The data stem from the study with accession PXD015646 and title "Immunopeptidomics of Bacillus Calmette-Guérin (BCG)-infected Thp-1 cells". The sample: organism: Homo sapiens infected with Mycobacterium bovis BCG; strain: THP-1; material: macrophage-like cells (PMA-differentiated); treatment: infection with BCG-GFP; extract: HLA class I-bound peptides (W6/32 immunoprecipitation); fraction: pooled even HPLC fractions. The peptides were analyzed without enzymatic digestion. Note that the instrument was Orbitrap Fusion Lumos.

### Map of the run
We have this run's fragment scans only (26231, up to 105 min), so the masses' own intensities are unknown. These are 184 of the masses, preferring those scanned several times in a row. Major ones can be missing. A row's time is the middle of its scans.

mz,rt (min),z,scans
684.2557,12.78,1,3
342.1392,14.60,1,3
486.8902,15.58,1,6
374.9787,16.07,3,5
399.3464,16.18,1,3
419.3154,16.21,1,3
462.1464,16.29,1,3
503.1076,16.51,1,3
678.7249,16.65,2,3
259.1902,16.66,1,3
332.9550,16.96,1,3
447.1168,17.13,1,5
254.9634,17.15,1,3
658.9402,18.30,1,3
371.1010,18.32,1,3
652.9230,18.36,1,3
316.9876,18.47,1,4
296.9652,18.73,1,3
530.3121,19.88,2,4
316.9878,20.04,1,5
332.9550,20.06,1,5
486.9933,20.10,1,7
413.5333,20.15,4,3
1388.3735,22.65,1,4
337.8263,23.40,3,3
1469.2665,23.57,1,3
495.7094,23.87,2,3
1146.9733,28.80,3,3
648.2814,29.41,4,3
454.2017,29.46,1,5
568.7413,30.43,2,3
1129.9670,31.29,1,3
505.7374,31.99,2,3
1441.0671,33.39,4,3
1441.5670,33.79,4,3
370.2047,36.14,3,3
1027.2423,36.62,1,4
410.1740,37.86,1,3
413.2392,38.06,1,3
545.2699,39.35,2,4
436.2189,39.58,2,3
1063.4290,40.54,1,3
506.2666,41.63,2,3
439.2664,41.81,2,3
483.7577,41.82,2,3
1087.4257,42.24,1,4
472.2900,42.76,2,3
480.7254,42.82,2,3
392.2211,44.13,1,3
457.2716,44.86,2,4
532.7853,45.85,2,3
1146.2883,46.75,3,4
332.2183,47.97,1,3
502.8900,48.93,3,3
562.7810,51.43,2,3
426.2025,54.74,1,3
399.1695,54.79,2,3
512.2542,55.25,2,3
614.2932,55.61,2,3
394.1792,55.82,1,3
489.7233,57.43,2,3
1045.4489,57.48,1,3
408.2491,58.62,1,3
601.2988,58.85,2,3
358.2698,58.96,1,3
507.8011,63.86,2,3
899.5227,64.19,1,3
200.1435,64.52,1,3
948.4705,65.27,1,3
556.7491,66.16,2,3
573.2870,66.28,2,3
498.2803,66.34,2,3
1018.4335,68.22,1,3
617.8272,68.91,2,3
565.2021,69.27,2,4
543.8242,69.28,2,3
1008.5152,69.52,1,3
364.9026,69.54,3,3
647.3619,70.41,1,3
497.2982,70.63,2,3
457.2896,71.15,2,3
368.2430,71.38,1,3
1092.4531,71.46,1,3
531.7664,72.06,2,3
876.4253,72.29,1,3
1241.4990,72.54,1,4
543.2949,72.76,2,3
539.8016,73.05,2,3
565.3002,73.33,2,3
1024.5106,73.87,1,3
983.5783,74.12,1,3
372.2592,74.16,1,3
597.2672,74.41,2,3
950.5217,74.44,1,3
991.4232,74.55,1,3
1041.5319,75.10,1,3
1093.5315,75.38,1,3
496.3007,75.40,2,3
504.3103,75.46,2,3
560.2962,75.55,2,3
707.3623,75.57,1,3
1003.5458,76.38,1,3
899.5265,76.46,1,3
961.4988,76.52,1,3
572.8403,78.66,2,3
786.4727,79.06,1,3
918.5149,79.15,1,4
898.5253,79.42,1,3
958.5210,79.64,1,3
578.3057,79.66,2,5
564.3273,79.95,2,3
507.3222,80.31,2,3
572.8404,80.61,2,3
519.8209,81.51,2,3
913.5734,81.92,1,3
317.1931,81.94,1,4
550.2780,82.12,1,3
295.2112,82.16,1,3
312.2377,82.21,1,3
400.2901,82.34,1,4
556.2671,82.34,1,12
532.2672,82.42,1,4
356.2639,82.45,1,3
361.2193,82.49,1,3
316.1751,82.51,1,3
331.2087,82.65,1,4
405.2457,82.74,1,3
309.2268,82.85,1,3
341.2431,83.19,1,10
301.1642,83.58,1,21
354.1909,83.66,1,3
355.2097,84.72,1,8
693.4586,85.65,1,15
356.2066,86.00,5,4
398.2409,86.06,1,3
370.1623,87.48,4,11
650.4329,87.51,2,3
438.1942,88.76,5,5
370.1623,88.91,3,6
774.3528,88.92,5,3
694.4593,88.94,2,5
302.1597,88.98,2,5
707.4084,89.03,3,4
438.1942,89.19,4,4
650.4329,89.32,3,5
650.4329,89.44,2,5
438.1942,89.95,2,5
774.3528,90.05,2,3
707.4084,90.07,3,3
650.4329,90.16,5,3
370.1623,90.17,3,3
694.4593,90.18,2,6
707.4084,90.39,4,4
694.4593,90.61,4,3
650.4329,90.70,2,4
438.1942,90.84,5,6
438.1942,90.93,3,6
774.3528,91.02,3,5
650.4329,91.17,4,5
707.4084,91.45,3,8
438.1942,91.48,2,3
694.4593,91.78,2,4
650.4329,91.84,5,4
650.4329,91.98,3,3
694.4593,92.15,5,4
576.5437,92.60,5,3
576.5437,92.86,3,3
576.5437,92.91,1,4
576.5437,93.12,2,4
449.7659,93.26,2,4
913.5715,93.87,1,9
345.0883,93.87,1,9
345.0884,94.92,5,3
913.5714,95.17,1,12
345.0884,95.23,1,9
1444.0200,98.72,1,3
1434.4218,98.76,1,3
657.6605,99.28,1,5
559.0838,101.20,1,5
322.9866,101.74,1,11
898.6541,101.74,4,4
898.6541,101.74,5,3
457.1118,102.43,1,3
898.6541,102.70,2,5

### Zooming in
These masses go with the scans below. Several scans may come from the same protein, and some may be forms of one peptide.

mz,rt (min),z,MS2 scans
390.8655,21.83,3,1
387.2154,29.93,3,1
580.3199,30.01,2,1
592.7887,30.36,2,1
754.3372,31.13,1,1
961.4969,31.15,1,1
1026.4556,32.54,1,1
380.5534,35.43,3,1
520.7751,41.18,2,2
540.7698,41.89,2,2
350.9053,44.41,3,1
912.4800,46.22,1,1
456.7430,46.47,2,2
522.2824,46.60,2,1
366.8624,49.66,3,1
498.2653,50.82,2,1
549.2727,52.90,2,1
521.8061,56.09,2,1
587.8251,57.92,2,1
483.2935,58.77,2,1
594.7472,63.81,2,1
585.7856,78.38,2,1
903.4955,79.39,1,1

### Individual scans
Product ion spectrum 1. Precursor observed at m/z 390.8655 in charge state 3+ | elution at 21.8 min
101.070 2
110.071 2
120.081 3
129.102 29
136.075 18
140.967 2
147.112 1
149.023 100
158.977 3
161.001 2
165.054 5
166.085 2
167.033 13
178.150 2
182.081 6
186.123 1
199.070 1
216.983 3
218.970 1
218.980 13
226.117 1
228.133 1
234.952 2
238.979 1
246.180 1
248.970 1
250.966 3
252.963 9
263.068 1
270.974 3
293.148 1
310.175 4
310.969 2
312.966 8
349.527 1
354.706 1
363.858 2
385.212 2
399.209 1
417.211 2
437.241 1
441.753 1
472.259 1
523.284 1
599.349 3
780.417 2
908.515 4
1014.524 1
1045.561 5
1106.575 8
Assignment: unknown

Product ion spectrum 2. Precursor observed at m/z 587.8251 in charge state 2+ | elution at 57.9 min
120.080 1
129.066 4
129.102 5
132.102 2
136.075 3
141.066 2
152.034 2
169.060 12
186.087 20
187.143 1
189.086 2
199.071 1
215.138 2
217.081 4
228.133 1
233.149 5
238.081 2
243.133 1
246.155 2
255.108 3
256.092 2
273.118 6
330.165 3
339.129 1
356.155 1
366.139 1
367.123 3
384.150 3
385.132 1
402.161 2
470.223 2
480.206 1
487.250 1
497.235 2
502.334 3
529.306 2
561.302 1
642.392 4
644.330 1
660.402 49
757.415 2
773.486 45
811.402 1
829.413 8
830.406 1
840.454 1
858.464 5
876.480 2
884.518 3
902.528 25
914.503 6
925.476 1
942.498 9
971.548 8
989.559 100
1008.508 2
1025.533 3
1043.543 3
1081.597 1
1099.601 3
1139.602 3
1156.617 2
Assignment: GQSELASRLTL, 99%
Fragment matches: 132.102 = y1 | 233.149 = y2 | 502.334 = y4 | 660.402 = y6 | 773.486 = y7 | 902.528 = y8 | 989.559 = y9 | 186.087 = b2 | 273.118 = b3 | 402.161 = b4 | 829.413 = b8 | 942.498 = b9 | 1043.543 = b10 | 215.138 = y2-H2O | 642.392 = y6-H2O | 884.518 = y8-H2O | 971.548 = y9-H2O | 1099.601 = y10-H2O | 169.060 = b2-NH3 | 255.108 = b3-H2O | 256.092 = b3-NH3 | 384.150 = b4-H2O | 385.132 = b4-NH3 | 497.235 = b5-H2O | 811.402 = b8-H2O | 925.476 = b9-NH3 | 1025.533 = b10-H2O | 914.503 = a9 | 189.086 = internal SE-CO | 199.071 = internal SE-H2O | 217.081 = internal SE | 243.133 = internal EL | 330.165 = internal SEL

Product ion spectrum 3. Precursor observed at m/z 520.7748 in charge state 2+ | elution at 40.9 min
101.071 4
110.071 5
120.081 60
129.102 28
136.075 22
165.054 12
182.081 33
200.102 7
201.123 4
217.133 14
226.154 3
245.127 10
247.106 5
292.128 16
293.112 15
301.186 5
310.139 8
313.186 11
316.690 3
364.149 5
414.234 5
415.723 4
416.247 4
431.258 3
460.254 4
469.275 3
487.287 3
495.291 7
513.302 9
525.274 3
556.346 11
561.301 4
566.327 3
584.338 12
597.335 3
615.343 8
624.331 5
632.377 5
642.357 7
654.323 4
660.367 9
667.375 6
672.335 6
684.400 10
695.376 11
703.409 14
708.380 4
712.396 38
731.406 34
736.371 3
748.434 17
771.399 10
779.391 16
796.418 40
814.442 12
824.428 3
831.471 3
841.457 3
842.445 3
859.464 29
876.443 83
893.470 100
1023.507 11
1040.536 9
Assignment: FPSKTVAQY, 99%
Fragment matches: 182.081 = y1 | 310.139 = y2 | 796.418 = y7 | 893.470 = y8 | 245.127 = b2 | 460.254 = b4 | 561.301 = b5 | 660.367 = b6 | 731.406 = b7 | 859.464 = b8 | 292.128 = y2-H2O | 293.112 = y2-NH3 | 364.149 = y3-NH3 | 779.391 = y7-NH3 | 876.443 = y8-NH3 | 642.357 = b6-H2O | 841.457 = b8-H2O | 842.445 = b8-NH3 | 217.133 = a2 | 632.377 = a6 | 703.409 = a7 | 831.471 = a8 | 1040.536 = prec | 200.102 = internal AQ | 201.123 = internal TV | 313.186 = internal PSK | 414.234 = internal PSKT | 416.247 = internal SKTV | 513.302 = internal PSKTV | 584.338 = internal PSKTVA | 101.071 = imm. Q | 120.081 = imm. F | 136.075 = imm. Y

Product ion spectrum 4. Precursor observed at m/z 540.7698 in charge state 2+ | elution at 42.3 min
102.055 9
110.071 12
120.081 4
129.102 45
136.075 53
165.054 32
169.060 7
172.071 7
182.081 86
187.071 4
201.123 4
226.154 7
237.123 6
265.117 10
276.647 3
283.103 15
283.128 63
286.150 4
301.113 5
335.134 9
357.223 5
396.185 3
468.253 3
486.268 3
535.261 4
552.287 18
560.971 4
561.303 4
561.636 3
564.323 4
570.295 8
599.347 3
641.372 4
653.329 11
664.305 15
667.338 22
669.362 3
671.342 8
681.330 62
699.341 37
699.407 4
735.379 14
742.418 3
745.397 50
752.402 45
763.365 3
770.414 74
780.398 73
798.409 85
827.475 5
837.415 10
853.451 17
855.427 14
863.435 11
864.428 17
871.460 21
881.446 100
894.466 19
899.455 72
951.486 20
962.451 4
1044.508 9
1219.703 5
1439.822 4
Assignment: EGNLREVTY, 99%
Fragment matches: 182.081 = y1 | 283.128 = y2 | 667.338 = y5 | 894.466 = y7 | 951.486 = y8 | 187.071 = b2 | 301.113 = b3 | 570.295 = b5 | 699.341 = b6 | 798.409 = b7 | 899.455 = b8 | 265.117 = y2-H2O | 169.060 = b2-H2O | 283.103 = b3-H2O | 396.185 = b4-H2O | 552.287 = b5-H2O | 276.647 = b5-H2O^2 | 681.330 = b6-H2O | 780.398 = b7-H2O | 881.446 = b8-H2O | 102.055 = a1 | 671.342 = a6 | 770.414 = a7 | 871.460 = a8 | 172.071 = internal GN | 201.123 = internal VT | 286.150 = internal RE | 486.268 = internal REVT | 136.075 = imm. Y

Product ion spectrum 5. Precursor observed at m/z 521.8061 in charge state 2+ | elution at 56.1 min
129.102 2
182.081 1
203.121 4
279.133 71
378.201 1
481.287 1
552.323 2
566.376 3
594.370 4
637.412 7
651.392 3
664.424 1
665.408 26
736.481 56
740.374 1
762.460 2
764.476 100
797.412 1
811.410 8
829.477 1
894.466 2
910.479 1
Assignment: LPRNIAVPY, 99%
Fragment matches: 182.081 = y1 | 279.133 = y2 | 378.201 = y3 | 481.287 = b4 | 594.370 = b5 | 665.408 = b6 | 764.476 = b7 | 566.376 = a5 | 637.412 = a6 | 736.481 = a7 | 552.323 = internal PRNIA | 651.392 = internal PRNIAV

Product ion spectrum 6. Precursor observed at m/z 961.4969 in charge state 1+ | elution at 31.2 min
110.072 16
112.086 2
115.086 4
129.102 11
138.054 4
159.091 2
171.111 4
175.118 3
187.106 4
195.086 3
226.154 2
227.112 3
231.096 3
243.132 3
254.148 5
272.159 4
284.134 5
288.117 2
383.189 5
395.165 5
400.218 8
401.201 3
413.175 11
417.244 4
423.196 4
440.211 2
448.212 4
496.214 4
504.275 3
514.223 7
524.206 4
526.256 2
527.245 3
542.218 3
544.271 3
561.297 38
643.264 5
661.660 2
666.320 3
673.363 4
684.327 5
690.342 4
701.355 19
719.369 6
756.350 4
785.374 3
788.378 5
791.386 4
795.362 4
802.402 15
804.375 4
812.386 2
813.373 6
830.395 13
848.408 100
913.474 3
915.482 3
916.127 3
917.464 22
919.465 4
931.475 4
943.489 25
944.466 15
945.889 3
Assignment: VATEGSREL, 99%
Fragment matches: 417.244 = y3 | 504.275 = y4 | 561.297 = y5 | 690.342 = y6 | 791.386 = y7 | 171.111 = b2 | 272.159 = b3 | 401.201 = b4 | 701.355 = b7 | 830.395 = b8 | 243.132 = y2-H2O | 544.271 = y5-NH3 | 383.189 = b4-H2O | 440.211 = b5-H2O | 527.245 = b6-H2O | 684.327 = b7-NH3 | 812.386 = b8-H2O | 813.373 = b8-NH3 | 673.363 = a7 | 802.402 = a8 | 943.489 = prec-H2O | 944.466 = prec-NH3 | 288.117 = internal TEG | 112.086 = imm. R-NH3

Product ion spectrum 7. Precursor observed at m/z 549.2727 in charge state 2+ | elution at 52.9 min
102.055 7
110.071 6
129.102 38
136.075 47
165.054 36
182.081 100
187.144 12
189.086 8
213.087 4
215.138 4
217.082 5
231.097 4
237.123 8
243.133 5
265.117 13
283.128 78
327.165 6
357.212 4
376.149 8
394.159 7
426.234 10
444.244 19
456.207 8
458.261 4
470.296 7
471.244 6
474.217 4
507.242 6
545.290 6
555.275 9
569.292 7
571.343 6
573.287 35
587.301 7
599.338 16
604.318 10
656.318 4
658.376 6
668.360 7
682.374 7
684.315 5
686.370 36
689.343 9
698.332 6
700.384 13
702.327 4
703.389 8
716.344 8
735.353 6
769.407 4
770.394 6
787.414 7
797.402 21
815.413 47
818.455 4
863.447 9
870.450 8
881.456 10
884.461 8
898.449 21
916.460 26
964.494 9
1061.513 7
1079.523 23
Assignment: DTKVELETY, 99%
Fragment matches: 182.081 = y1 | 283.128 = y2 | 881.456 = y7 | 217.082 = b2 | 444.244 = b4 | 573.287 = b5 | 686.370 = b6 | 815.413 = b7 | 916.460 = b8 | 265.117 = y2-H2O | 394.159 = y3-H2O | 507.242 = y4-H2O | 735.353 = y6-H2O | 863.447 = y7-H2O | 964.494 = y8-H2O | 327.165 = b3-H2O | 426.234 = b4-H2O | 555.275 = b5-H2O | 668.360 = b6-H2O | 797.402 = b7-H2O | 898.449 = b8-H2O | 189.086 = a2 | 545.290 = a5 | 658.376 = a6 | 787.414 = a7 | 213.087 = internal ET-H2O | 215.138 = internal EL-CO | 231.097 = internal ET | 243.133 = internal EL | 357.212 = internal KVE | 458.261 = internal TKVE | 470.296 = internal KVEL | 471.244 = internal VELE | 102.055 = imm. E | 136.075 = imm. Y

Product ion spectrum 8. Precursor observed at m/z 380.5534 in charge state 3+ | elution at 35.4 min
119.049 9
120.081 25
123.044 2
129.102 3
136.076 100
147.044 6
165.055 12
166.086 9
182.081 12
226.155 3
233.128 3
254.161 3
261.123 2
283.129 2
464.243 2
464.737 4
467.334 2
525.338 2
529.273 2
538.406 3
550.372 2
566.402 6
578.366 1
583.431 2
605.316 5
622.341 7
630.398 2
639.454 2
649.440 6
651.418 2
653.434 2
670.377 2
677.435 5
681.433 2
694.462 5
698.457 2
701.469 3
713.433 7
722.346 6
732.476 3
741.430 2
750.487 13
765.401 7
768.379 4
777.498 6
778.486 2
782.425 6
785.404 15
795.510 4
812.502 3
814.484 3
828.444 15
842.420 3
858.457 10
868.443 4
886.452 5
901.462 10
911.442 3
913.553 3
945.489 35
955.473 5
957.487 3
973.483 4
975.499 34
Assignment: YPKKLVQTY, 95%
Fragment matches: 182.081 = y1 | 283.129 = y2 | 261.123 = b2 | 630.398 = b5 | 233.128 = a2 | 467.334 = internal PKKL | 566.402 = internal PKKLV | 694.462 = internal PKKLVQ | 136.076 = imm. Y

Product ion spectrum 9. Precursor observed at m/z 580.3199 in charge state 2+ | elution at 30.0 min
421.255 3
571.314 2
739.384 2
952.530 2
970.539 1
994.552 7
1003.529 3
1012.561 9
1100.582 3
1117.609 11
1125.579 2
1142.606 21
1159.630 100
Assignment: RPREAEVRF, 90%
Fragment matches: 421.255 = y3 | 1003.529 = y8 | 739.384 = b6 | 994.552 = b8 | 571.314 = prec-H2O^2 | 1159.630 = prec

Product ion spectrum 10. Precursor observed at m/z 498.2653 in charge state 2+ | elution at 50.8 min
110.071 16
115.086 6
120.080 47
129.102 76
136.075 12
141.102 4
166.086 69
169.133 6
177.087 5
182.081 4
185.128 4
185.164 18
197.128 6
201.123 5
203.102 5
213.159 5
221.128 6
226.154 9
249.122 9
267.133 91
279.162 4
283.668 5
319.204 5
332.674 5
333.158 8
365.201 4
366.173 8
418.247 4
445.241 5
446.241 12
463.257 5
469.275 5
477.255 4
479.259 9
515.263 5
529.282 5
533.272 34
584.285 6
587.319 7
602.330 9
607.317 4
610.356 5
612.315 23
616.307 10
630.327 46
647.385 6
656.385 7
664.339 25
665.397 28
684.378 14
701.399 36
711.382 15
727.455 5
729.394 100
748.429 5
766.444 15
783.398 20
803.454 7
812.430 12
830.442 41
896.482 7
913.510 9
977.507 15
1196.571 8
Assignment: M[Oxidation]GKISPVTF, 95%
Fragment matches: 166.086 = y1 | 267.133 = y2 | 463.257 = y4 | 333.158 = b3 | 446.241 = b4 | 533.272 = b5 | 630.327 = b6 | 729.394 = b7 | 365.201 = b7^2 | 830.442 = b8 | 249.122 = y2-H2O | 445.241 = y4-H2O | 469.275 = b5-CH4SO | 515.263 = b5-H2O | 612.315 = b6-H2O | 665.397 = b7-CH4SO | 711.382 = b7-H2O | 766.444 = b8-CH4SO | 812.430 = b8-H2O | 418.247 = a4 | 602.330 = a6 | 701.399 = a7 | 169.133 = internal PV-CO | 197.128 = internal PV | 201.123 = internal IS | 120.080 = imm. F

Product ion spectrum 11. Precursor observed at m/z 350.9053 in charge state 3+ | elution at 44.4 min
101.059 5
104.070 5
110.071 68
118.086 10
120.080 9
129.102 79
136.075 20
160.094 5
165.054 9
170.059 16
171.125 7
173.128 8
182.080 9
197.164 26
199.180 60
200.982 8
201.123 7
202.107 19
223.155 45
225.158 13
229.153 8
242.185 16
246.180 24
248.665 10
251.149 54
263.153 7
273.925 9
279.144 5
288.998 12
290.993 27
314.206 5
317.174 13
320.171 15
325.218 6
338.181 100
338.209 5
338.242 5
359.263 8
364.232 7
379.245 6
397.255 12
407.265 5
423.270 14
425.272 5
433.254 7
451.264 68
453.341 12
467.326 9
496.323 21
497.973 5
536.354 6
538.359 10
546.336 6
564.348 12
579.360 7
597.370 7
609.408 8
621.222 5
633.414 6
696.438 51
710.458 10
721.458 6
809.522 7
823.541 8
Assignment: KLISIHIKV, 99%
Fragment matches: 118.086 = y1 | 246.180 = y2 | 359.263 = y3 | 496.323 = y4 | 248.665 = y4^2 | 609.408 = y5 | 696.438 = y6 | 809.522 = y7 | 242.185 = b2 | 229.153 = y2-NH3 | 225.158 = b2-NH3 | 338.242 = b3-NH3 | 425.272 = b4-NH3 | 538.359 = b5-NH3 | 338.209 = b6-NH3^2 | 314.206 = internal LIS | 320.171 = internal SIH-H2O | 338.181 = internal SIH | 364.232 = internal IHI | 379.245 = internal HIK | 451.264 = internal ISIH | 110.071 = imm. H

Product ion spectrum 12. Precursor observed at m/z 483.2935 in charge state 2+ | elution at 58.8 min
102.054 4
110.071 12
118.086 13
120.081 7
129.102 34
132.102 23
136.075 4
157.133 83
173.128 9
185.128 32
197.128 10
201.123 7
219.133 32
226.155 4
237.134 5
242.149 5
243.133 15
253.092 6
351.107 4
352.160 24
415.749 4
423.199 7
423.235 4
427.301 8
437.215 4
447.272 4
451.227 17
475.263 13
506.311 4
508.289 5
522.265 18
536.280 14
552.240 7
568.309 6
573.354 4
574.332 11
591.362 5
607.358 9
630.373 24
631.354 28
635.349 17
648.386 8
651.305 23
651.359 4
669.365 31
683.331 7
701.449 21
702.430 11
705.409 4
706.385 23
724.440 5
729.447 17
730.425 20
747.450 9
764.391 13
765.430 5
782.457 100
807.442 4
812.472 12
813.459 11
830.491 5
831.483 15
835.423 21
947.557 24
Assignment: QLLHVGVTV, 99%
Fragment matches: 118.086 = y1 | 219.133 = y2 | 724.440 = y7 | 242.149 = b2 | 591.362 = b5 | 648.386 = b6 | 747.450 = b7 | 201.123 = y2-H2O | 475.263 = b4-NH3 | 573.354 = b5-H2O | 574.332 = b5-NH3 | 630.373 = b6-H2O | 631.354 = b6-NH3 | 730.425 = b7-NH3 | 830.491 = b8-H2O | 415.749 = b8-H2O^2 | 110.071 = imm. H

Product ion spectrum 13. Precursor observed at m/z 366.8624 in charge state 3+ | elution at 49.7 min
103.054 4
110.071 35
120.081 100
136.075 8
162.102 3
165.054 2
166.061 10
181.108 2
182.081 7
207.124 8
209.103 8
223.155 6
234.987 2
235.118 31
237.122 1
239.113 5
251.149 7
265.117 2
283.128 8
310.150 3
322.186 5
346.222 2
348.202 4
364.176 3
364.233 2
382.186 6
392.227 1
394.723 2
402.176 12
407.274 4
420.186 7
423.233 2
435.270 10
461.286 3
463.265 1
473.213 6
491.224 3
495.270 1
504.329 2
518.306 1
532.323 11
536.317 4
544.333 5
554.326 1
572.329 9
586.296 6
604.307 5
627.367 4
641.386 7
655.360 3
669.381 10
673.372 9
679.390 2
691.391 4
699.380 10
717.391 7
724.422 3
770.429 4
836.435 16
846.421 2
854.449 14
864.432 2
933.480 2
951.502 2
Assignment: FPHLLAHTY, 99%
Fragment matches: 182.081 = y1 | 283.128 = y2 | 420.186 = y3 | 491.224 = y4 | 604.307 = y5 | 717.391 = y6 | 854.449 = y7 | 951.502 = y8 | 382.186 = b3 | 495.270 = b4 | 679.390 = b6 | 265.117 = y2-H2O | 402.176 = y3-H2O | 473.213 = y4-H2O | 586.296 = y5-H2O | 699.380 = y6-H2O | 836.435 = y7-H2O | 364.176 = b3-H2O | 181.108 = internal AH-CO | 207.124 = internal PH-CO | 209.103 = internal AH | 223.155 = internal HL-CO | 235.118 = internal PH | 239.113 = internal HT | 251.149 = internal HL | 310.150 = internal AHT | 322.186 = internal LAH | 348.202 = internal PHL | 364.233 = internal HLL | 423.233 = internal LAHT | 435.270 = internal HLLA | 461.286 = internal PHLL | 532.323 = internal PHLLA | 669.381 = internal PHLLAH | 110.071 = imm. H | 120.081 = imm. F | 136.075 = imm. Y

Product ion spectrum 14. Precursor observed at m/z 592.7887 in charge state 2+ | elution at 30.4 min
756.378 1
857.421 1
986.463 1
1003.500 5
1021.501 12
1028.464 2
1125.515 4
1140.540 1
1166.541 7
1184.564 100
Assignment: RPREAYTEY, 90%
Fragment matches: 1028.464 = y8 | 1003.500 = b8 | 756.378 = b6-NH3 | 857.421 = b7-NH3 | 986.463 = b8-NH3 | 1184.564 = prec

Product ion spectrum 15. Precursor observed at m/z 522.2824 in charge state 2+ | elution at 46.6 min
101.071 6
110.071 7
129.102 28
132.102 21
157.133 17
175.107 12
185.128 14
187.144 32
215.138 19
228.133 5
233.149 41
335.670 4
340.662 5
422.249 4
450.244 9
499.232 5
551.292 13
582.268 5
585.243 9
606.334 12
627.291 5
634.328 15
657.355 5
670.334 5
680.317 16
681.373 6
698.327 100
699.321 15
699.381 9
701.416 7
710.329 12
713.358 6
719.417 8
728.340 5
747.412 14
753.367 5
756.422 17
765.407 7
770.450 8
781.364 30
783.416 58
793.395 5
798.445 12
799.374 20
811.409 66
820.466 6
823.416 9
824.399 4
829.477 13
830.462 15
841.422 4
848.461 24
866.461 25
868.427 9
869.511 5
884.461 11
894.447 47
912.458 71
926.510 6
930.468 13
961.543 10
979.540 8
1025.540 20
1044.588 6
Assignment: LAQHTM[Oxidation]LTL, 99%
Fragment matches: 132.102 = y1 | 233.149 = y2 | 930.468 = y8 | 185.128 = b2 | 450.244 = b4 | 551.292 = b5 | 698.327 = b6 | 811.409 = b7 | 912.458 = b8 | 215.138 = y2-H2O | 713.358 = y6-H2O | 841.422 = y7-H2O | 634.328 = b6-CH4SO | 680.317 = b6-H2O | 340.662 = b6-H2O^2 | 747.412 = b7-CH4SO | 793.395 = b7-H2O | 848.461 = b8-CH4SO | 894.447 = b8-H2O | 157.133 = a2 | 422.249 = a4 | 670.334 = a6 | 783.416 = a7 | 884.461 = a8 | 499.232 = internal HTM[Oxidation]L | 101.071 = imm. Q | 110.071 = imm. H

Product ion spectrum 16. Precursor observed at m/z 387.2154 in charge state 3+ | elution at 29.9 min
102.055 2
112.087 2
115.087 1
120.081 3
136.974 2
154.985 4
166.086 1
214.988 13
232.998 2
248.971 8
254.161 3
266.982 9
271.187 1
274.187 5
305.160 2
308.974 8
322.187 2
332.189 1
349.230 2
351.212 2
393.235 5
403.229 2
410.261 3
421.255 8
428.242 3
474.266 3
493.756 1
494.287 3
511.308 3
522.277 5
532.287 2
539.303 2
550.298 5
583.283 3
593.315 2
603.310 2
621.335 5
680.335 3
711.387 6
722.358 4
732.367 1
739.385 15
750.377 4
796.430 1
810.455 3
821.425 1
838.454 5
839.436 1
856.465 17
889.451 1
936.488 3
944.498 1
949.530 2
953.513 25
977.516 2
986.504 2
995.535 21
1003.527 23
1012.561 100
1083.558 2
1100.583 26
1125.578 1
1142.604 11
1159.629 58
Same neutral mass as scan 9, at another charge and at about the same time. The peaks in common include that scan's b6, y3 and y8.
Assignment: RPREAEVRF, 99%
Fragment matches: 166.086 = y1 | 322.187 = y2 | 421.255 = y3 | 550.298 = y4 | 621.335 = y5 | 750.377 = y6 | 1003.527 = y8 | 254.161 = b2 | 410.261 = b3 | 539.303 = b4 | 739.385 = b6 | 838.454 = b7 | 305.160 = y2-NH3 | 532.287 = y4-H2O | 732.367 = y6-H2O | 889.451 = y7-NH3 | 986.504 = y8-NH3 | 493.756 = y8-NH3^2 | 393.235 = b3-NH3 | 522.277 = b4-NH3 | 593.315 = b5-NH3 | 722.358 = b6-NH3 | 821.425 = b7-NH3 | 511.308 = a4 | 711.387 = a6 | 810.455 = a7 | 1159.629 = prec | 583.283 = internal PREAE | 102.055 = imm. E | 112.087 = imm. R-NH3 | 120.081 = imm. F

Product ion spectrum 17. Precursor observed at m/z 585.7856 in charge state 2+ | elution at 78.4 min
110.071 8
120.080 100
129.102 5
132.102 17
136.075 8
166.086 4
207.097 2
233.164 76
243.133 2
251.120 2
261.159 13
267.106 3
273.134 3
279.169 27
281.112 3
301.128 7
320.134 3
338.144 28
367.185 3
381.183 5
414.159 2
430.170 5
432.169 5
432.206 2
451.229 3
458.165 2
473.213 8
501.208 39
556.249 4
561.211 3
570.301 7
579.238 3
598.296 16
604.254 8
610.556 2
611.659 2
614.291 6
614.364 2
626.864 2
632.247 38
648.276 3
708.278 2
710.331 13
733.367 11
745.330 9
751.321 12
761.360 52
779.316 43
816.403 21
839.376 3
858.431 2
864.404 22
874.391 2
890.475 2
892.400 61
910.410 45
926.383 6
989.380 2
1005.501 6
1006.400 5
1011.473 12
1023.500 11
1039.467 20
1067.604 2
Assignment: FIAEHYMFL, 99%
Fragment matches: 132.102 = y1 | 279.169 = y2 | 710.331 = y5 | 839.376 = y6 | 910.410 = y7 | 1023.500 = y8 | 261.159 = b2 | 598.296 = b5 | 761.360 = b6 | 381.183 = b6^2 | 892.400 = b7 | 1039.467 = b8 | 874.391 = b7-H2O | 233.164 = a2 | 570.301 = a5 | 733.367 = a6 | 864.404 = a7 | 1011.473 = a8 | 267.106 = internal EH | 273.134 = internal HY-CO | 301.128 = internal HY | 320.134 = internal AEH-H2O | 338.144 = internal AEH | 430.170 = internal EHY | 432.169 = internal HYM | 451.229 = internal IAEH | 501.208 = internal AEHY | 561.211 = internal EHYM | 579.238 = internal HYMF | 110.071 = imm. H | 120.080 = imm. F | 136.075 = imm. Y

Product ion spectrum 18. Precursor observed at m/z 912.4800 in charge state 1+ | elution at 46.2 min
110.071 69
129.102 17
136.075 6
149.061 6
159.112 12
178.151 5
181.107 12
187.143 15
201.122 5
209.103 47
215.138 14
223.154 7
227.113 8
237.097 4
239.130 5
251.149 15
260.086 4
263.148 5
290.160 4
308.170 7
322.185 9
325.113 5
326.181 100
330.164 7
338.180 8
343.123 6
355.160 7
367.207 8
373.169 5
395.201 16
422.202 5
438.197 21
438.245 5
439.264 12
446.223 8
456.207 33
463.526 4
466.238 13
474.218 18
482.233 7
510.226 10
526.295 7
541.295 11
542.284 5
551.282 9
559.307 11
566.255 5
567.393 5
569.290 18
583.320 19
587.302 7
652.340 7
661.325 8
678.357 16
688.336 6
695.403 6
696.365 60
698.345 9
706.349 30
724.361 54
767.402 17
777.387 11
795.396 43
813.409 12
Assignment: TLDGSLHAV, 99%
Fragment matches: 326.181 = y3 | 439.264 = y4 | 526.295 = y5 | 583.320 = y6 | 698.345 = y7 | 215.138 = b2 | 330.164 = b3 | 474.218 = b5 | 587.302 = b6 | 724.361 = b7 | 795.396 = b8 | 308.170 = y3-H2O | 456.207 = b5-H2O | 569.290 = b6-H2O | 706.349 = b7-H2O | 777.387 = b8-H2O | 187.143 = a2 | 446.223 = a5 | 559.307 = a6 | 696.365 = a7 | 767.402 = a8 | 181.107 = internal HA-CO | 201.122 = internal SL | 209.103 = internal HA | 223.154 = internal LH-CO | 251.149 = internal LH | 260.086 = internal DGS | 322.185 = internal LHA | 338.180 = internal SLH | 373.169 = internal LDGS | 395.201 = internal GSLH | 110.071 = imm. H

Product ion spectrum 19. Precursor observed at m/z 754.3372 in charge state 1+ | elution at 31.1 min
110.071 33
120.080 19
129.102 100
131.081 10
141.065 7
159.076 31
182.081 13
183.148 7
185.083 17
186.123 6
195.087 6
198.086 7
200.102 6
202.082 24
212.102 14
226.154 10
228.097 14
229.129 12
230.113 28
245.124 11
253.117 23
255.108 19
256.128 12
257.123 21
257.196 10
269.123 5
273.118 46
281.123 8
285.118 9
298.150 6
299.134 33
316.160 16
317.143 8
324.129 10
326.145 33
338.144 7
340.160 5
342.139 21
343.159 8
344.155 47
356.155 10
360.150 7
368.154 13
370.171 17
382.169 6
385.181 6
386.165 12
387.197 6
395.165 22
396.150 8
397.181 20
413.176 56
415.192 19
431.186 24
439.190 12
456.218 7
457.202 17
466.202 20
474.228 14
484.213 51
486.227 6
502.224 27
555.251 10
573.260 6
Assignment: SAASGGAAY, 99%
Fragment matches: 182.081 = y1 | 253.117 = y2 | 159.076 = b2 | 230.113 = b3 | 317.143 = b4 | 431.186 = b6 | 502.224 = b7 | 573.260 = b8 | 299.134 = b4-H2O | 356.155 = b5-H2O | 413.176 = b6-H2O | 484.213 = b7-H2O | 555.251 = b8-H2O | 131.081 = a2 | 474.228 = a7 | 200.102 = internal GAA | 202.082 = internal SGG | 257.123 = internal GGAA | 273.118 = internal ASGG

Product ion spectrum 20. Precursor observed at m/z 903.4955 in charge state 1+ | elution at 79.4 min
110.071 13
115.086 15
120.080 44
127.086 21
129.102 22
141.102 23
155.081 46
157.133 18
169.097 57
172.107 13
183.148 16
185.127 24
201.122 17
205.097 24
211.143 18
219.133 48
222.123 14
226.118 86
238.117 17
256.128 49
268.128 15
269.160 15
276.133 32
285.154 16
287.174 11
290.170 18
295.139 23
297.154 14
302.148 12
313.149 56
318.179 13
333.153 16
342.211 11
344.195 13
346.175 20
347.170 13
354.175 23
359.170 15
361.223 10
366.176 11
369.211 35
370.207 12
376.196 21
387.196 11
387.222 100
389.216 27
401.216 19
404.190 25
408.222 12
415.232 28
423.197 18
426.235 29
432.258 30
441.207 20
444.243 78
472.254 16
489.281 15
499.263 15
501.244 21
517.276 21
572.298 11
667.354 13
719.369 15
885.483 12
Assignment: ALFGAGPASI, 99%
Fragment matches: 219.133 = y2 | 290.170 = y3 | 387.222 = y4 | 444.243 = y5 | 572.298 = y7 | 719.369 = y8 | 185.127 = b2 | 389.216 = b4 | 517.276 = b6 | 201.122 = y2-H2O | 369.211 = y4-H2O | 426.235 = y5-H2O | 499.263 = b6-H2O | 667.354 = b8-H2O | 157.133 = a2 | 361.223 = a4 | 489.281 = a6 | 885.483 = prec-H2O | 226.118 = internal AGP | 238.117 = internal PAS-H2O | 256.128 = internal PAS | 276.133 = internal FGA | 297.154 = internal AGPA | 313.149 = internal GPAS | 318.179 = internal LFG | 333.153 = internal FGAG | 120.080 = imm. F

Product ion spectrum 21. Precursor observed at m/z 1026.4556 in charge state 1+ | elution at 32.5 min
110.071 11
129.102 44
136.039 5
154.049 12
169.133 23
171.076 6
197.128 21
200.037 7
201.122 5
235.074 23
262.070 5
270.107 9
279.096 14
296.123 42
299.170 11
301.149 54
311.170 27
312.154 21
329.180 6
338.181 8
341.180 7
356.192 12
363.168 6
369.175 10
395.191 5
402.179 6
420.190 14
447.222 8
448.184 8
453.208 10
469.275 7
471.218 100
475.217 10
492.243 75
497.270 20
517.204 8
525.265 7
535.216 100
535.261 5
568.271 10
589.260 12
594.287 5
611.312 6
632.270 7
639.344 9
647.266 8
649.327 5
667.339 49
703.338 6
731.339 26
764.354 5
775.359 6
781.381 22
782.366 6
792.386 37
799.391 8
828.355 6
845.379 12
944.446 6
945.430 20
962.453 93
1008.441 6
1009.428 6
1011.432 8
Assignment: SM[Oxidation]KGDPVNY, 99%
Fragment matches: 296.123 = y2 | 395.191 = y3 | 492.243 = y4 | 792.386 = y7 | 235.074 = b2 | 363.168 = b3 | 420.190 = b4 | 535.216 = b5 | 632.270 = b6 | 731.339 = b7 | 845.379 = b8 | 475.217 = y4-NH3 | 589.260 = y5-H2O | 647.266 = y6-NH3 | 775.359 = y7-NH3 | 171.076 = b2-CH4SO | 299.170 = b3-CH4SO | 356.192 = b4-CH4SO | 402.179 = b4-H2O | 471.218 = b5-CH4SO | 517.204 = b5-H2O | 568.271 = b6-CH4SO | 667.339 = b7-CH4SO | 781.381 = b8-CH4SO | 828.355 = b8-NH3 | 703.338 = a7 | 962.453 = prec-CH4SO | 1008.441 = prec-H2O | 1009.428 = prec-NH3 | 270.107 = internal GDP | 301.149 = internal KGD | 311.170 = internal PVN | 312.154 = internal DPV | 369.175 = internal GDPV | 448.184 = internal M[Oxidation]KGD

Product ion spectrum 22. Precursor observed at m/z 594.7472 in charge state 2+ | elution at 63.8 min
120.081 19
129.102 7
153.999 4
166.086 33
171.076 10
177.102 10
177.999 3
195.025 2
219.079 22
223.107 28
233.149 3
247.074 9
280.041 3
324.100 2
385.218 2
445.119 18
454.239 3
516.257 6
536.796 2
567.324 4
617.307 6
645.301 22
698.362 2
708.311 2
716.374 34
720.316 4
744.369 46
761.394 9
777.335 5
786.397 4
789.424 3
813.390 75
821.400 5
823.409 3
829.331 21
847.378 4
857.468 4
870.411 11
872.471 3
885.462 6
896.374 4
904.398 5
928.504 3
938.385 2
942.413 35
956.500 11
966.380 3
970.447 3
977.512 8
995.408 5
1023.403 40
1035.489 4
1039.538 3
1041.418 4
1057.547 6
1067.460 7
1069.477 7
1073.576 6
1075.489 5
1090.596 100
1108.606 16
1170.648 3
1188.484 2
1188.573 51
Assignment: not identified

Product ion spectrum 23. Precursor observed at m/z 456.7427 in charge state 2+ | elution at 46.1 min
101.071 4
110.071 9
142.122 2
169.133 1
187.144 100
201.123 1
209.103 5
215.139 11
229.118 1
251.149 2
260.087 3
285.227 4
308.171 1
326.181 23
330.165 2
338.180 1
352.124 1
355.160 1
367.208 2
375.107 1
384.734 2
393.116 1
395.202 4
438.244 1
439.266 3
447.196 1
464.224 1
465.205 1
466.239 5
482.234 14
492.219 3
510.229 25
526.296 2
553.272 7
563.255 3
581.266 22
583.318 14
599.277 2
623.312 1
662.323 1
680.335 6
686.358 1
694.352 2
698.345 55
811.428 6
Same neutral mass as scan 18, at another charge and at about the same time. Recurring here: that scan's b2, b3, y3, y4, y5, y6 and y7.
Assignment: TLDGSLHAV, 99%
Fragment matches: 326.181 = y3 | 439.266 = y4 | 526.296 = y5 | 583.318 = y6 | 698.345 = y7 | 811.428 = y8 | 215.139 = b2 | 330.165 = b3 | 308.171 = y3-H2O | 680.335 = y7-H2O | 187.144 = a2 | 201.123 = internal SL | 209.103 = internal HA | 229.118 = internal LD | 251.149 = internal LH | 260.087 = internal DGS | 338.180 = internal SLH | 395.202 = internal GSLH | 110.071 = imm. H

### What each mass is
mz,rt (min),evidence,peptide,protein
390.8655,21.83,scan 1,unassigned,-
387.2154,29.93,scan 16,RPREAEVRF,OS9
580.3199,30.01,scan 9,RPREAEVRF,OS9
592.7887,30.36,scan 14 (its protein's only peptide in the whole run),RPREAYTEY,VPS9D1 (rests on one peptide)
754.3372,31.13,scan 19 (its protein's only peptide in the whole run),SAASGGAAY,THRAP3 (rests on one peptide)
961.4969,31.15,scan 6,VATEGSREL,DHX58
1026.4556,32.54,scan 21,SM[Oxidation]KGDPVNY,FNDC3B
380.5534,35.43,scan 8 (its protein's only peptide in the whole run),YPKKLVQTY,TUBG2 (or a close relative) (rests on one peptide)
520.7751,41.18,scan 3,FPSKTVAQY,ITGA6
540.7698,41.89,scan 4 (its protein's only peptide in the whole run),EGNLREVTY,BRF2 (rests on one peptide)
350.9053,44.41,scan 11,KLISIHIKV,GCN1
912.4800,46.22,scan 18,TLDGSLHAV,ERN1
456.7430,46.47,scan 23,TLDGSLHAV,ERN1
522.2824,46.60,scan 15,LAQHTM[Oxidation]LTL,TCIRG1
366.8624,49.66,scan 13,FPHLLAHTY,ERN1
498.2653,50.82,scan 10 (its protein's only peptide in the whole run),M[Oxidation]GKISPVTF,SLC35E2B (rests on one peptide)
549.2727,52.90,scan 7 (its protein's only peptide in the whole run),DTKVELETY,RUFY1 (rests on one peptide)
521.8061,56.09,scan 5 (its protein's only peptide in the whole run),LPRNIAVPY,IDO1 (rests on one peptide)
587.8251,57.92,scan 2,GQSELASRLTL,SPG21
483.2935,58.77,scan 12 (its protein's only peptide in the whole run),QLLHVGVTV,CEP97 (rests on one peptide)
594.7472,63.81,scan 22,unassigned,-
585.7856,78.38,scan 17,FIAEHYMFL,DEGS1
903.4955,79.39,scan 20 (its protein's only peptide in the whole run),ALFGAGPASI,DPYD (rests on one peptide)

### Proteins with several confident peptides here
- Scans 13, 18 and 23: 2 peptides of Serine/threonine-protein kinase/endoribonuclease IRE1 (ERN1, O75460, Homo sapiens). These scans cover residues 37-45 and 937-945 of its 977 residues.